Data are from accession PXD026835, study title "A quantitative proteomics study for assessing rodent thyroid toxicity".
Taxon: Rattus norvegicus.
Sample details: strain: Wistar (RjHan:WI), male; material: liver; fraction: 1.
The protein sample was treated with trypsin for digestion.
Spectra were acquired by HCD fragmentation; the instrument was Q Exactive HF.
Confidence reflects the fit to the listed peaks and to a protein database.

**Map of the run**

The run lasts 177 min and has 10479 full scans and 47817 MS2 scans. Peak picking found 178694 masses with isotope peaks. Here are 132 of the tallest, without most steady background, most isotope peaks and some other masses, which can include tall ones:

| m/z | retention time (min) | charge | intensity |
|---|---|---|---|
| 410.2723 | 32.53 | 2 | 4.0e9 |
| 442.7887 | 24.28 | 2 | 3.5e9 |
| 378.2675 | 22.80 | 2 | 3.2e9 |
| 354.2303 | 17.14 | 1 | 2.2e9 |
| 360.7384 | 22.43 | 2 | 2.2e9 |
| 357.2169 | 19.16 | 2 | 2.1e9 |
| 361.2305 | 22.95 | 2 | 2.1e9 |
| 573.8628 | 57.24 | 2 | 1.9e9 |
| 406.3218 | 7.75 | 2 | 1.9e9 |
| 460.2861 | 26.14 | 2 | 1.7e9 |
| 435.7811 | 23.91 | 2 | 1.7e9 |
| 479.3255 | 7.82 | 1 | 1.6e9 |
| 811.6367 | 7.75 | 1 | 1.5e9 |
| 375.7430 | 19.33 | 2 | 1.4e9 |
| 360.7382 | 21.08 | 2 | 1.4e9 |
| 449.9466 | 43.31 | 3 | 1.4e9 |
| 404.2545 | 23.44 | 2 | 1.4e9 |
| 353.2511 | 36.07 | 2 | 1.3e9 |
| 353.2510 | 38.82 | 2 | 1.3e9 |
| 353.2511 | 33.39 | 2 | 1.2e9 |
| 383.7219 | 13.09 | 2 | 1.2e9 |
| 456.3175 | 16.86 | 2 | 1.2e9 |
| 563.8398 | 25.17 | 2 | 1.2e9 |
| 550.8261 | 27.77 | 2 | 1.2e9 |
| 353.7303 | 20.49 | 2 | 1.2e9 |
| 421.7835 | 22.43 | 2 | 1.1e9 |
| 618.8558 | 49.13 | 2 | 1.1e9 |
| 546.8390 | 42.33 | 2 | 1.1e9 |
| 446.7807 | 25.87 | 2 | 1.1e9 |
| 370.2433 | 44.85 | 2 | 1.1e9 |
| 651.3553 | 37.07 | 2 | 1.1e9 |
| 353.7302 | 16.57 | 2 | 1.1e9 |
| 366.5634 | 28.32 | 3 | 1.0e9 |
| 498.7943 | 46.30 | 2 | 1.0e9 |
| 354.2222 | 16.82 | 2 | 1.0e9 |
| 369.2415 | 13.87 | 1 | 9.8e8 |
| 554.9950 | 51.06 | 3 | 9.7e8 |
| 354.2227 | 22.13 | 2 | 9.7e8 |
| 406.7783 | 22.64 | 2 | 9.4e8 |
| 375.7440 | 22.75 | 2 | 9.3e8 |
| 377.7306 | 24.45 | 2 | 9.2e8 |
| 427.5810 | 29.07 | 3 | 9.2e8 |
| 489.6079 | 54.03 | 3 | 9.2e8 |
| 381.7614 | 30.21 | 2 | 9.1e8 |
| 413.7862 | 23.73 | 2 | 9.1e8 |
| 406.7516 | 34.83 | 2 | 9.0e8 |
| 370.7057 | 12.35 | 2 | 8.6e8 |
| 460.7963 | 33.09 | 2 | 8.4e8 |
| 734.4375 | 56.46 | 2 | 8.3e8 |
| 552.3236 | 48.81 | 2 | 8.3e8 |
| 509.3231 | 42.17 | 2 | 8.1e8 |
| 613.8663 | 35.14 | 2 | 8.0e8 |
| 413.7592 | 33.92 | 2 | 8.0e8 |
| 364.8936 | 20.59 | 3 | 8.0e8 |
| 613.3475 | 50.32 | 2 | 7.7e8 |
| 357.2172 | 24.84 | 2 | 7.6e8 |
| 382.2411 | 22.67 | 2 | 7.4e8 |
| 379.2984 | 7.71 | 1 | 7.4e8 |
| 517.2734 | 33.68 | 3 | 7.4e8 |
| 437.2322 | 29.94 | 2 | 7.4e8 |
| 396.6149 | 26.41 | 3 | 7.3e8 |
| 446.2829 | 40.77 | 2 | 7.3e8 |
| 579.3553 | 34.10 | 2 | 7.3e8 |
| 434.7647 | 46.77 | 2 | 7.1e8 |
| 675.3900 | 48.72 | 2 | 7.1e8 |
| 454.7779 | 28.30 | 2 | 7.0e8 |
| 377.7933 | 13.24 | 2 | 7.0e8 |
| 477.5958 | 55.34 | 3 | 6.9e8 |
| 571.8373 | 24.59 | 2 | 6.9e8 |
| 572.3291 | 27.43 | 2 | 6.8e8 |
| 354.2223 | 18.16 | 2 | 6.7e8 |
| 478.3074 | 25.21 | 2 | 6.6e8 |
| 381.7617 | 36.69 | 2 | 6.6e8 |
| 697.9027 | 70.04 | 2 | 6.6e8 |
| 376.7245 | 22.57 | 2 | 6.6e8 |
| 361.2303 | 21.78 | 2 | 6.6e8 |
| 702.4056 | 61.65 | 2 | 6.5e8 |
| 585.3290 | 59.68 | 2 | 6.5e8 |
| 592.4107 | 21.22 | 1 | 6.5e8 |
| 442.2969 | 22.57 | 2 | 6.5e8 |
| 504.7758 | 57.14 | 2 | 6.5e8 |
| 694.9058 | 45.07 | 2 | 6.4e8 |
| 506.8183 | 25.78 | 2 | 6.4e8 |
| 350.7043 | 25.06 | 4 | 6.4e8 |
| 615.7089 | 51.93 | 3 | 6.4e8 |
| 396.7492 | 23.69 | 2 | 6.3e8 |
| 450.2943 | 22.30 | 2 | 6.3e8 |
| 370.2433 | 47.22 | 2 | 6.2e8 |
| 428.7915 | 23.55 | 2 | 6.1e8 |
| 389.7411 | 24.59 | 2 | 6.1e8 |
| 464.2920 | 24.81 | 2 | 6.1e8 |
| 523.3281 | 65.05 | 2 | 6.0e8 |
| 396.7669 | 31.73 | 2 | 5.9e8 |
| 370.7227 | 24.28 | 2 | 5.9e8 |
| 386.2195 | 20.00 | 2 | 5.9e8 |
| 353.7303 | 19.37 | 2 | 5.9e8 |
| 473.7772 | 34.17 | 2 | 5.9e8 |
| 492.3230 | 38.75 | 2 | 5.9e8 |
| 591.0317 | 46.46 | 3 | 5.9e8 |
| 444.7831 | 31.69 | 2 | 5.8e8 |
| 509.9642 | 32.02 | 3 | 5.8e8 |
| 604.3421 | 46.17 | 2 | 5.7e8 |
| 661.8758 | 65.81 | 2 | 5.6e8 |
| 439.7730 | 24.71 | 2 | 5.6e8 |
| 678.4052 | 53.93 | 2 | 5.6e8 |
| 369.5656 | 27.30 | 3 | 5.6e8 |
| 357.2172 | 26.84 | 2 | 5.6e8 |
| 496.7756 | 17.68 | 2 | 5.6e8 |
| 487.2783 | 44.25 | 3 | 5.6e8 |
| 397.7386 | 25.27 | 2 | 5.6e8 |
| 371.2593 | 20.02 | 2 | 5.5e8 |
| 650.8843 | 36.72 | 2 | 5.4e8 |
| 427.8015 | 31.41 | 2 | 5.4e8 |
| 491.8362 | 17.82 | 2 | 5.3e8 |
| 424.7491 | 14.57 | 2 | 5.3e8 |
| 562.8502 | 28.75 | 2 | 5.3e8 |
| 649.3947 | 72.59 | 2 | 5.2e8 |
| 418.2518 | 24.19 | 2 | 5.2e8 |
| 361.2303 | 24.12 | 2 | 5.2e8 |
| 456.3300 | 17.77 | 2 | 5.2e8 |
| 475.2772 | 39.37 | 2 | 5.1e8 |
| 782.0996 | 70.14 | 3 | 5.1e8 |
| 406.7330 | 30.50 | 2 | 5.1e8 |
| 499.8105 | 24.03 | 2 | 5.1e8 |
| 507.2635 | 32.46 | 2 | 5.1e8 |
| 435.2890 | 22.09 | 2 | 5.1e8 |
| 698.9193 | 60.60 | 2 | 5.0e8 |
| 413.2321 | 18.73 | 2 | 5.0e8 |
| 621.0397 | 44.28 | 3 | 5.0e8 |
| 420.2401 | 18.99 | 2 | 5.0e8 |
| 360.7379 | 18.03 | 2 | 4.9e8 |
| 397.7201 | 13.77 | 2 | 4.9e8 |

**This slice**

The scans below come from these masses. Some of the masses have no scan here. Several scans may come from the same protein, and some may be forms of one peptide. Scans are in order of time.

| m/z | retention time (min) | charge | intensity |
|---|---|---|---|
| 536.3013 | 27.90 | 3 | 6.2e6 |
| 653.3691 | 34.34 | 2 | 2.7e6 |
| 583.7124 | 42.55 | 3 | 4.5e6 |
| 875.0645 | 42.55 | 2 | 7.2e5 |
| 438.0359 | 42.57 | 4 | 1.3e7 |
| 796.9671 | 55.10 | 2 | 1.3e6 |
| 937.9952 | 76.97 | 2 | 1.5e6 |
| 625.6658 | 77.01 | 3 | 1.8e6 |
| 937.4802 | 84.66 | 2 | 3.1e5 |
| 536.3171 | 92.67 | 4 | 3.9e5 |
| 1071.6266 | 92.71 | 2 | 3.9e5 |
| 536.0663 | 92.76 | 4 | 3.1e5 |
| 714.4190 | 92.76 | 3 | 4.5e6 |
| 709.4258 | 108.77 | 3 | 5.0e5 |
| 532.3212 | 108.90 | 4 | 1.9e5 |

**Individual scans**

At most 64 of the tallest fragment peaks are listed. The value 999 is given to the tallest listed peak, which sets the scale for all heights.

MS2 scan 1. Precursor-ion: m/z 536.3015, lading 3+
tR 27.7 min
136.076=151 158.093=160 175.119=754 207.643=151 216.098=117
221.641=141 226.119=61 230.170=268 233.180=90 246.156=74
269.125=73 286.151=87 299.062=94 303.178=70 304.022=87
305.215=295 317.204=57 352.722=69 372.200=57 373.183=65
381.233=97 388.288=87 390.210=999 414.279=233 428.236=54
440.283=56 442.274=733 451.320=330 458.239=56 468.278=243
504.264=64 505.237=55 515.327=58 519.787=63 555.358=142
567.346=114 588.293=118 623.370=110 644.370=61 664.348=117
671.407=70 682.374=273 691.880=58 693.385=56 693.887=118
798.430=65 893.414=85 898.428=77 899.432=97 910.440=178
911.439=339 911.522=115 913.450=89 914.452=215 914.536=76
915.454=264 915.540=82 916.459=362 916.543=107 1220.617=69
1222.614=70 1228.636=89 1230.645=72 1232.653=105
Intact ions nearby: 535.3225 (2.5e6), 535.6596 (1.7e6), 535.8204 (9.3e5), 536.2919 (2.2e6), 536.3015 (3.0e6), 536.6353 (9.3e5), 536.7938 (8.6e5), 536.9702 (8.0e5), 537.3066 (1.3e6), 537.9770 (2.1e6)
Peptide call: [TMTpro]-HIENGQGDK[TMTpro] as its M+1 isotope
ID confidence: very strong
Other candidates: none in contention
Protein: Acyl-CoA synthetase short-chain family member 3, mitochondrial (Acss3, A0A0G2K047)
Peak labels: 221.641 b(1)^2+ | 305.215 whole tag | 414.279 a(1) | 428.236 b(5)^2+ | 442.274 b(1) | 451.320 y(1) | 555.358 b(2) | 623.370 y(3)

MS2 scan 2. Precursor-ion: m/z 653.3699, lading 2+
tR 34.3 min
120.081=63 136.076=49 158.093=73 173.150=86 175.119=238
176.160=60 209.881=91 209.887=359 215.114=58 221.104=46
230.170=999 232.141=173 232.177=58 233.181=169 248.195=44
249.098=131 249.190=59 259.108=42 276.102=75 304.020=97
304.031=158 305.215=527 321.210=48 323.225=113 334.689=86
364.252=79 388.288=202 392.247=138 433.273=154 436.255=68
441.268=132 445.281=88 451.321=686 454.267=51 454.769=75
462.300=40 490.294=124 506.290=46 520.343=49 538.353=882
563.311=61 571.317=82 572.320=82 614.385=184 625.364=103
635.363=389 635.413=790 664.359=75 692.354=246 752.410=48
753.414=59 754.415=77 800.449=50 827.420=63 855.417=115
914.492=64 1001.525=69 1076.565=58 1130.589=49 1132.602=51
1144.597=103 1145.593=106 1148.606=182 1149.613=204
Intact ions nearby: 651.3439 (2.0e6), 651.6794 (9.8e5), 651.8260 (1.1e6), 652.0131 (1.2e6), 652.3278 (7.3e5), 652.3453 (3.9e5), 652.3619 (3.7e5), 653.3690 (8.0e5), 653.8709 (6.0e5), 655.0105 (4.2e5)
Peptide call: [TMTpro]-SGGGEYK[TMTpro]
ID confidence: strong
Other candidates: none in contention
Protein: Acyl-CoA synthetase short-chain family member 3, mitochondrial (Acss3, A0A0G2K047)
Peak labels: 136.076 imm. Y | 305.215 whole tag | 364.252 a(1) | 392.247 b(1) | 451.321 y(1) | 506.290 b(3) | 563.311 b(4) | 614.385 y(2) | 664.359 a(5) | 692.354 b(5) | 800.449 y(4) | 827.420 a(6) | 855.417 b(6) | 914.492 y(6)

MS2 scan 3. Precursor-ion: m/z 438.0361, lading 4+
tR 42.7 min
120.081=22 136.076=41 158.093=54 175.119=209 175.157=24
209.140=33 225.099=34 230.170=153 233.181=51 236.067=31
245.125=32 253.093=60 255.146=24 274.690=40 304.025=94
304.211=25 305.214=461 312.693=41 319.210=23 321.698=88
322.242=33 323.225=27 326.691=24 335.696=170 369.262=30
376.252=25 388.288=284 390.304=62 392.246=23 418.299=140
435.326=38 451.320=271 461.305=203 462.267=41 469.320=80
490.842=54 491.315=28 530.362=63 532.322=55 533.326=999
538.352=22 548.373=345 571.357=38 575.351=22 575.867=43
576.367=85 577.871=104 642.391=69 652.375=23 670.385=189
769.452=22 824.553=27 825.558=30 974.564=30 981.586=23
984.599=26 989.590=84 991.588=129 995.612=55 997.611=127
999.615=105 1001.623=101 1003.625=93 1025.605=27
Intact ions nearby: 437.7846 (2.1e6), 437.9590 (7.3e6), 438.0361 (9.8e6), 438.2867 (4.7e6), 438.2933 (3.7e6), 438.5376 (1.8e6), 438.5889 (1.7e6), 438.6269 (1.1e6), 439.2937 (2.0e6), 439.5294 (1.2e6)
Peptide call: [TMTpro]-IDHVK[TMTpro]PK[TMTpro]
ID confidence: very strong
Other candidates: none in contention
Protein: Acyl-CoA synthetase short-chain family member 3, mitochondrial (Acss3, A0A0G2K047)
Peak labels: 225.099 internal DH-CO | 253.093 internal DH | 274.690 y(2)^2+ | 305.214 whole tag | 326.691 b(3)-H2O^2+ | 335.696 b(3)^2+ | 390.304 a(1) | 418.299 b(1) | 451.320 y(1) | 490.842 y(3)^2+ | 530.362 y(2)-H2O | 533.326 b(2) | 548.373 y(2) | 642.391 a(3) | 652.375 b(3)-H2O | 670.385 b(3) | 769.452 b(4)

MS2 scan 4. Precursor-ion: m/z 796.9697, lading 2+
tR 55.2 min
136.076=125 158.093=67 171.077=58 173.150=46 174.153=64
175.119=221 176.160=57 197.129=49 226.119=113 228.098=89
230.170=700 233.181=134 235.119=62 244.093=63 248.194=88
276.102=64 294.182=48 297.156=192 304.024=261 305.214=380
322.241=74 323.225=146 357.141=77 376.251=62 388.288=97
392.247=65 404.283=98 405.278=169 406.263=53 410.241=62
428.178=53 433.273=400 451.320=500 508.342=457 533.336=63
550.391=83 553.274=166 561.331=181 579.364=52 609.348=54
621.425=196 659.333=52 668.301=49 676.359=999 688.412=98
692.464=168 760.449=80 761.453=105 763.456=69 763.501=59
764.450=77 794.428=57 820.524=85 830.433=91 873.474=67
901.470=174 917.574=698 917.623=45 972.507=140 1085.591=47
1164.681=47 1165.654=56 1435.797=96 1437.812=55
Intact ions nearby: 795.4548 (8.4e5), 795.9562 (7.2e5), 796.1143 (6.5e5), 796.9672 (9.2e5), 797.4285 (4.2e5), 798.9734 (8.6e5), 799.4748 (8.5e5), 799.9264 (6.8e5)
Peptide call: [TMTpro]-QQDPGAALGK[TMTpro]
ID confidence: very strong
Other candidates: none in contention
Protein: Acyl-CoA synthetase short-chain family member 3, mitochondrial (Acss3, A0A0G2K047)
Peak labels: 226.119 internal PGA | 244.093 internal QD | 297.156 internal PGAA | 305.214 whole tag | 405.278 a(1) | 410.241 internal PGAAL | 433.273 b(1) | 451.320 y(1) | 508.342 y(2) | 533.336 a(2) | 561.331 b(2) | 621.425 y(3) | 659.333 b(3)-NH3 | 676.359 b(3) | 692.464 y(4) | 763.501 y(5) | 820.524 y(6) | 830.433 b(5) | 873.474 a(6) | 901.470 b(6) | 917.574 y(7) | 972.507 b(7) | 1085.591 b(8)

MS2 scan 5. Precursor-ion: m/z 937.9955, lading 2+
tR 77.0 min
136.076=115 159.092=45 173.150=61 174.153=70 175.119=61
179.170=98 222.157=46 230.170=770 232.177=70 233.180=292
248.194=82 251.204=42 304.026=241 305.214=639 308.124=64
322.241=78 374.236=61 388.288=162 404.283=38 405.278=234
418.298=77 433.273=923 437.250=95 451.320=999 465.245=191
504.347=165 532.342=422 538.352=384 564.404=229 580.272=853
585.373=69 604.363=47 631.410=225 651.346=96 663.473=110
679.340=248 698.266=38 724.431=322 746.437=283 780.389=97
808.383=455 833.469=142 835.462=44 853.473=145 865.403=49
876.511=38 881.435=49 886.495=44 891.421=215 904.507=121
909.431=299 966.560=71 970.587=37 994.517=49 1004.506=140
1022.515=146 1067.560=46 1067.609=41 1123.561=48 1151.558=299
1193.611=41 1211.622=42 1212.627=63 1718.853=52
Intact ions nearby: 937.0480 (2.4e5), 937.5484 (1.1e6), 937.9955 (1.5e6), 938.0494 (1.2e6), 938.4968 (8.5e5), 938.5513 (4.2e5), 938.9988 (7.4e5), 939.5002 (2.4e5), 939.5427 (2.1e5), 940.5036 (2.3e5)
Peptide call: [TMTpro]-C[Carbamidomethyl]DVETLEWSK[TMTpro]
ID confidence: very strong
Other candidates: none in contention
Protein: Acyl-CoA synthetase short-chain family member 3, mitochondrial (Acss3, A0A0G2K047)
Peak labels: 159.092 imm. W | 305.214 whole tag | 437.250 a(1) | 451.320 y(1) | 465.245 b(1) | 538.352 y(2) | 580.272 b(2) | 651.346 a(3) | 679.340 b(3) | 724.431 y(3) | 780.389 a(4) | 808.383 b(4) | 835.462 y(4)-H2O | 853.473 y(4) | 881.435 a(5) | 891.421 b(5)-H2O | 909.431 b(5) | 966.560 y(5) | 994.517 a(6) | 1004.506 b(6)-H2O | 1022.515 b(6) | 1067.609 y(6) | 1123.561 a(7) | 1151.558 b(7)

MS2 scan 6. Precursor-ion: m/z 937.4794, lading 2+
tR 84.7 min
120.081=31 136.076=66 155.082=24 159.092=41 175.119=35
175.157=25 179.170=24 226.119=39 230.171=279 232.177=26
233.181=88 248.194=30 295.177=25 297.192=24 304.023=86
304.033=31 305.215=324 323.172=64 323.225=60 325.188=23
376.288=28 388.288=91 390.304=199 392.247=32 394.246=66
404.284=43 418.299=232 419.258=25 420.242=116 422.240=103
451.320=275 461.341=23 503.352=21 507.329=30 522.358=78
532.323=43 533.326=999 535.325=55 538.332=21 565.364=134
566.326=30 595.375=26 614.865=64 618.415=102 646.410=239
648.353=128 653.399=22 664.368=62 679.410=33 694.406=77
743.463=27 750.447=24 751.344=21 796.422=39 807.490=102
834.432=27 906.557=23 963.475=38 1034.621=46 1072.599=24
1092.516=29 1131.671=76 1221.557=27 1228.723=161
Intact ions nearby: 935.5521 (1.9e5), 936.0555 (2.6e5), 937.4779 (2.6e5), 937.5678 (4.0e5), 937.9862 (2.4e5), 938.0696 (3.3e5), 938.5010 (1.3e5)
Peptide call: [TMTpro]-DLDWEEEMAK[TMTpro]
ID confidence: very strong
Other candidates: none in contention
Protein: Acyl-CoA synthetase short-chain family member 3, mitochondrial (Acss3, A0A0G2K047)
Peak labels: 159.092 imm. W | 305.215 whole tag | 392.247 a(1) | 420.242 b(1) | 451.320 y(1) | 522.358 y(2) | 533.326 b(2) | 648.353 b(3) | 653.399 y(3) | 834.432 b(4) | 963.475 b(5) | 1092.516 b(6) | 1221.557 b(7)
Probable co-eluting peptide: [TMTpro]-IDIPPGAVLENK[TMTpro], charge 2, m/z 937.57; its peaks: 565.364 y(2) | 646.410 b(3) | 694.406 y(3) | 743.463 b(4) | 807.490 y(4) | 906.557 y(5) | 1034.621 y(7) | 1131.671 y(8) | 1228.723 y(9)

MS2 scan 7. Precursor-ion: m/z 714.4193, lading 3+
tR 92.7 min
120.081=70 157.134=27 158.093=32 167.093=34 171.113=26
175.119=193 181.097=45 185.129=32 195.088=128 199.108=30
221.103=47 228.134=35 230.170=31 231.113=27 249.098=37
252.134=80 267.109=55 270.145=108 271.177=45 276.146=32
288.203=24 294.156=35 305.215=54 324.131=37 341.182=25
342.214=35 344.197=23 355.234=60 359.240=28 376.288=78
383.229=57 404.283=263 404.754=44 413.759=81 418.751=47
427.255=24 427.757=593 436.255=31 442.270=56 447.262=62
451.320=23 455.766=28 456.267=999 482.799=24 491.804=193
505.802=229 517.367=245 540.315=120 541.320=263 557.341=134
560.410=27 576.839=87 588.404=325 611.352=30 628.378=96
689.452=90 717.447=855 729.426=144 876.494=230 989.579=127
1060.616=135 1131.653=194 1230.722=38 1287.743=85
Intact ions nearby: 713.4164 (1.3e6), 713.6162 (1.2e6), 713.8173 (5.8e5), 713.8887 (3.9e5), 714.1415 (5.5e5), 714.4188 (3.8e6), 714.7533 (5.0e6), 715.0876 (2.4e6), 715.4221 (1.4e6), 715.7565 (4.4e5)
Peptide call: [TMTpro]-VLAEHGVAALFTAPTAIR
ID confidence: very strong
Other candidates: none in contention
Protein: Acyl-CoA synthetase short-chain family member 3, mitochondrial (Acss3, A0A0G2K047)
Peak labels: 120.081 imm. F | 157.134 internal LA-CO | 158.093 y(1)-NH3 | 167.093 internal HG-CO | 171.113 internal VA | 175.119 y(1) | 181.097 internal PT-H2O | 185.129 internal LA | 195.088 internal HG | 199.108 internal PT | 228.134 internal GVA | 249.098 internal EH-H2O | 252.134 internal TAP-H2O | 267.109 internal EH | 270.145 internal TAP | 271.177 y(2)-NH3 | 288.203 y(2) | 294.156 internal HGV | 305.215 whole tag | 324.131 internal EHG | 341.182 internal APTA | 342.214 y(3)-NH3 | 355.234 internal VAAL | 359.240 y(3) | 376.288 a(1) | 383.229 internal PTAI | 404.283 b(1) | 418.751 b(5)-H2O^2+ | 427.757 b(5)^2+ | 447.262 b(6)-H2O^2+ | 456.267 b(6)^2+ | 505.802 b(7)^2+ | 517.367 b(2) | 540.315 y(5)-NH3 | 541.320 b(8)^2+ | 557.341 y(5) | 560.410 a(3) | 576.839 b(9)^2+ | 588.404 b(3) | 611.352 y(6)-NH3 | 628.378 y(6) | 689.452 a(4) | 717.447 b(4) | 729.426 y(7) | 876.494 y(8) | 989.579 y(9) | 1060.616 y(10) | 1131.653 y(11) | 1230.722 y(12) | 1287.743 y(13)

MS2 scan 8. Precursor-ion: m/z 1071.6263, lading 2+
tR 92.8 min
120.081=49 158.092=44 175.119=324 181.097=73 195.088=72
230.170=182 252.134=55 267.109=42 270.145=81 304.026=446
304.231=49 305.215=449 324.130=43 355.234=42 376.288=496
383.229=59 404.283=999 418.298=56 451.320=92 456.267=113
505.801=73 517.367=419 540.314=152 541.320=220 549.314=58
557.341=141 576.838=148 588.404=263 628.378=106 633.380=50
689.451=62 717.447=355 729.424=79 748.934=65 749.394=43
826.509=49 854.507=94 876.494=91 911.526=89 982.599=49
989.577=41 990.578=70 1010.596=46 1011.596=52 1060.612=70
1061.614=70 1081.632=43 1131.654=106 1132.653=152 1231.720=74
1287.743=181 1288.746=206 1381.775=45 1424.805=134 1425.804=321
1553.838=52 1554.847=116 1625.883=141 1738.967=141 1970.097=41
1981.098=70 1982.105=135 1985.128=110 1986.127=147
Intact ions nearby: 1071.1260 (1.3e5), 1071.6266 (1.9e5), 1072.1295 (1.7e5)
Peptide call: [TMTpro]-VLAEHGVAALFTAPTAIR as its M+1 isotope
ID confidence: very strong
Other candidates: none in contention
Protein: Acyl-CoA synthetase short-chain family member 3, mitochondrial (Acss3, A0A0G2K047)
Peak labels: 120.081 imm. F | 158.092 y(1)-NH3 | 175.119 y(1) | 195.088 internal HG | 252.134 internal TAP-H2O | 267.109 internal EH | 270.145 internal TAP | 305.215 whole tag | 324.130 internal EHG | 355.234 internal VAAL | 376.288 a(1) | 383.229 internal PTAI | 404.283 b(1) | 517.367 b(2) | 540.314 y(5)-NH3 | 541.320 y(5)-NH3 isotope | 557.341 y(5) | 576.838 b(9)^2+ | 588.404 b(3) | 628.378 y(6) | 633.380 b(10)^2+ | 689.451 a(4) | 717.447 b(4) | 729.424 y(7) | 826.509 a(5) | 854.507 b(5) | 876.494 y(8) | 911.526 b(6) | 982.599 a(7) | 989.577 y(9) | 990.578 y(9) isotope | 1010.596 b(7) | 1011.596 b(7) isotope | 1060.612 y(10) | 1061.614 y(10) isotope | 1081.632 b(8) | 1131.654 y(11) | 1132.653 y(11) isotope | 1287.743 y(13) | 1288.746 y(13) isotope | 1424.805 y(14) | 1425.804 y(14) isotope | 1553.838 y(15) | 1554.847 y(15) isotope

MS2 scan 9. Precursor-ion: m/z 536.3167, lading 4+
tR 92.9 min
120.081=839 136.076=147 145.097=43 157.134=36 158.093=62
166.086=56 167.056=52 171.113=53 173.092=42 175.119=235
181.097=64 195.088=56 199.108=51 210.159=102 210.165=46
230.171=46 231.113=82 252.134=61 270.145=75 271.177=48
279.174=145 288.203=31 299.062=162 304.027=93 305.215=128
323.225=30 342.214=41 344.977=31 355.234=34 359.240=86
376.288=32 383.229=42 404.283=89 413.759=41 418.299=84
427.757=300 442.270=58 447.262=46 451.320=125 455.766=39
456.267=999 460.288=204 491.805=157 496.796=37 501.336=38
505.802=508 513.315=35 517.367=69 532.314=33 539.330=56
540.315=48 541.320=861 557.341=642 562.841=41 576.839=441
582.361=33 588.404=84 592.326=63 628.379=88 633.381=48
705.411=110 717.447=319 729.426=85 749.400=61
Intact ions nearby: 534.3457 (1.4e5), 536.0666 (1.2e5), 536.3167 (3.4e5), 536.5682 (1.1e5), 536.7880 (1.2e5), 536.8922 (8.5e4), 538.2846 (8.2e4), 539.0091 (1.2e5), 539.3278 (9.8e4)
Peptide call: [TMTpro]-VLAEHGVAALFTAPTAIR as its M+1 isotope
ID confidence: very strong
Other candidates: none in contention
Protein: Acyl-CoA synthetase short-chain family member 3, mitochondrial (Acss3, A0A0G2K047)
Peak labels: 120.081 imm. F | 145.097 internal TA-CO | 158.093 y(1)-NH3 | 171.113 internal VA | 173.092 internal TA | 175.119 y(1) | 181.097 internal PT-H2O | 195.088 internal HG | 199.108 internal PT | 252.134 internal TAP-H2O | 270.145 internal TAP | 271.177 y(2)-NH3 | 279.174 y(5)^2+ | 288.203 y(2) | 305.215 whole tag | 342.214 y(3)-NH3 | 355.234 internal VAAL | 359.240 y(3) | 376.288 a(1) | 383.229 internal PTAI | 404.283 b(1) | 427.757 b(5)^2+ | 447.262 b(6)-H2O^2+ | 456.267 b(6)^2+ | 460.288 y(4) | 496.796 b(7)-H2O^2+ | 505.802 b(7)^2+ | 517.367 b(2) | 532.314 b(8)-H2O^2+ | 539.330 y(5)-H2O | 540.315 y(5)-NH3 | 541.320 b(8)^2+ | 557.341 y(5) | 576.839 b(9)^2+ | 588.404 b(3) | 628.379 y(6) | 633.381 b(10)^2+ | 717.447 b(4) | 729.426 y(7)

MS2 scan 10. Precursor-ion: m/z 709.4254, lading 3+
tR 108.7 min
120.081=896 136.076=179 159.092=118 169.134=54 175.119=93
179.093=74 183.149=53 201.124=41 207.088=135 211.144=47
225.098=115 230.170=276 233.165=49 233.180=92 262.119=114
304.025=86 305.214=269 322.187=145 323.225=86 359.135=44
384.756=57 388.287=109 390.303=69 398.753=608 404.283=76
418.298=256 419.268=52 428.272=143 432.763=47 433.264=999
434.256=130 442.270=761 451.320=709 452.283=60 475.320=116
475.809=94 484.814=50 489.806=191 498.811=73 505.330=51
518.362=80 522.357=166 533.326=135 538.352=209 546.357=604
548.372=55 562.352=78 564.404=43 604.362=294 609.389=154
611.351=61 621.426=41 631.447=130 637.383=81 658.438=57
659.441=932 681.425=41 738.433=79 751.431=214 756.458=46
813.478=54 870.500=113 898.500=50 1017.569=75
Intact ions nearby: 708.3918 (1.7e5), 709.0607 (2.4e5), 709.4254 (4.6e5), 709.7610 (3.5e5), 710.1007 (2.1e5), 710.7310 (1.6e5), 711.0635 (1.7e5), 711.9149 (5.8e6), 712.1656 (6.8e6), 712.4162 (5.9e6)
Peptide call: [TMTpro]-IGAIHSLIFGGFASK[TMTpro]
ID confidence: very strong
Other candidates: none in contention
Protein: Acyl-CoA synthetase short-chain family member 3, mitochondrial (Acss3, A0A0G2K047)
Peak labels: 120.081 imm. F | 201.124 internal SL | 207.088 internal HS-H2O | 225.098 internal HS | 262.119 internal FGG | 305.214 whole tag | 322.187 internal AIH | 390.303 a(1) | 398.753 b(5)^2+ | 418.298 b(1) | 433.264 b(6)-H2O^2+ | 442.270 b(6)^2+ | 451.320 y(1) | 475.320 b(2) | 489.806 b(7)-H2O^2+ | 498.811 b(7)^2+ | 518.362 a(3) | 538.352 y(2) | 546.357 b(3) | 609.389 y(3) | 631.447 a(4) | 659.441 b(4) | 756.458 y(4) | 813.478 y(5) | 870.500 y(6) | 1017.569 y(7)
Probable co-eluting peptide: [TMTpro]-EVAFFNNFLTDAK[TMTpro], charge 3, m/z 708.73; its peaks: 522.357 y(2) | 533.326 b(2) | 604.362 b(3) | 637.383 y(3) | 738.433 y(4) | 751.431 b(4) | 898.500 b(5)

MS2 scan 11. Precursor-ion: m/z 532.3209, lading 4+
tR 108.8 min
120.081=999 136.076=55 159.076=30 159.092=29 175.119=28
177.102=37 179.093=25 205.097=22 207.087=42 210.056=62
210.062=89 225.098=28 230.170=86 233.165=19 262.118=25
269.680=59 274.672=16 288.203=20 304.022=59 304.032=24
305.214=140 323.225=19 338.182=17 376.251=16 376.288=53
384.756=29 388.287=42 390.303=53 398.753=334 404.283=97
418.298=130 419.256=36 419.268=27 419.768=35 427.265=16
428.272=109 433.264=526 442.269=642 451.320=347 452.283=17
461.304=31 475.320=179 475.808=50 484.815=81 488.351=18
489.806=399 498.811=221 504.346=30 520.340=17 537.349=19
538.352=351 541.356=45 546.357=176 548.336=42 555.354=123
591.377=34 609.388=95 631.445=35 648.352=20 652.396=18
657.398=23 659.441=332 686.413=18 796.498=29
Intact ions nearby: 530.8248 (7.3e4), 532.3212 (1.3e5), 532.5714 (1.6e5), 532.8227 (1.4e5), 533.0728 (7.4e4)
Same neutral mass as scan 10, in a different charge state and at about the same time. The peaks in common include scan 10's b(3), b(4), b(5)^2+, b(6)^2+, b(7)^2+, y(1), y(2) and y(3).
Peptide call: [TMTpro]-IGAIHSLIFGGFASK[TMTpro]
ID confidence: very strong
Other candidates: none in contention
Protein: Acyl-CoA synthetase short-chain family member 3, mitochondrial (Acss3, A0A0G2K047)
Peak labels: 120.081 imm. F | 159.076 internal AS | 177.102 internal FG-CO | 205.097 internal FG | 207.087 internal HS-H2O | 225.098 internal HS | 262.118 internal FGG | 269.680 y(2)^2+ | 305.214 whole tag | 338.182 internal IHS | 390.303 a(1) | 398.753 b(5)^2+ | 418.298 b(1) | 433.264 b(6)-H2O^2+ | 442.269 b(6)^2+ | 451.320 y(1) | 475.320 b(2) | 489.806 b(7)-H2O^2+ | 498.811 b(7)^2+ | 520.340 y(2)-H2O | 538.352 y(2) | 546.357 b(3) | 555.354 b(8)^2+ | 591.377 y(3)-H2O | 609.388 y(3) | 631.445 a(4) | 657.398 b(10)^2+ | 659.441 b(4) | 796.498 b(5)

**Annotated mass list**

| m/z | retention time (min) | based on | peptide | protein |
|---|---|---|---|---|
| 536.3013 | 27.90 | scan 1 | [TMTpro]-HIENGQGDK[TMTpro] as its M+1 isotope | Acss3 |
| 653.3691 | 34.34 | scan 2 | [TMTpro]-SGGGEYK[TMTpro] | Acss3 |
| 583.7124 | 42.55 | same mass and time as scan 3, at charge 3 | [TMTpro]-IDHVK[TMTpro]PK[TMTpro] | Acss3 |
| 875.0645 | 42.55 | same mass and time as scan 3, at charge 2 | [TMTpro]-IDHVK[TMTpro]PK[TMTpro] | Acss3 |
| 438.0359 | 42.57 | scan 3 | [TMTpro]-IDHVK[TMTpro]PK[TMTpro] | Acss3 |
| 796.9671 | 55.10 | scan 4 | [TMTpro]-QQDPGAALGK[TMTpro] | Acss3 |
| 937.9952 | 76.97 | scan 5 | [TMTpro]-C[Carbamidomethyl]DVETLEWSK[TMTpro] | Acss3 |
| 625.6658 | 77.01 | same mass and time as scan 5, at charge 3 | [TMTpro]-C[Carbamidomethyl]DVETLEWSK[TMTpro] | Acss3 |
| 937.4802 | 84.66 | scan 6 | [TMTpro]-DLDWEEEMAK[TMTpro] | Acss3 |
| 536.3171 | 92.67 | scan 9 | [TMTpro]-VLAEHGVAALFTAPTAIR as its M+1 isotope | Acss3 |
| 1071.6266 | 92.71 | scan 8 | [TMTpro]-VLAEHGVAALFTAPTAIR as its M+1 isotope | Acss3 |
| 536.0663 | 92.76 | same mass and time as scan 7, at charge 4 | [TMTpro]-VLAEHGVAALFTAPTAIR | Acss3 |
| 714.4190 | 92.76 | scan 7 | [TMTpro]-VLAEHGVAALFTAPTAIR | Acss3 |
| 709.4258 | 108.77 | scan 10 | [TMTpro]-IGAIHSLIFGGFASK[TMTpro] | Acss3 |
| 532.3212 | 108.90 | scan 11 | [TMTpro]-IGAIHSLIFGGFASK[TMTpro] | Acss3 |

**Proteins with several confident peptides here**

- Scans 1, 2, 3, 4, 5, 6, 7, 8, 9, 10 and 11: 8 peptides of Acyl-CoA synthetase short-chain family member 3, mitochondrial (Acss3, A0A0G2K047). These scans cover residues 53-59, 116-124, 187-201, 207-213, 266-275, 377-394, 398-407 and 424-433 of its 683 residues.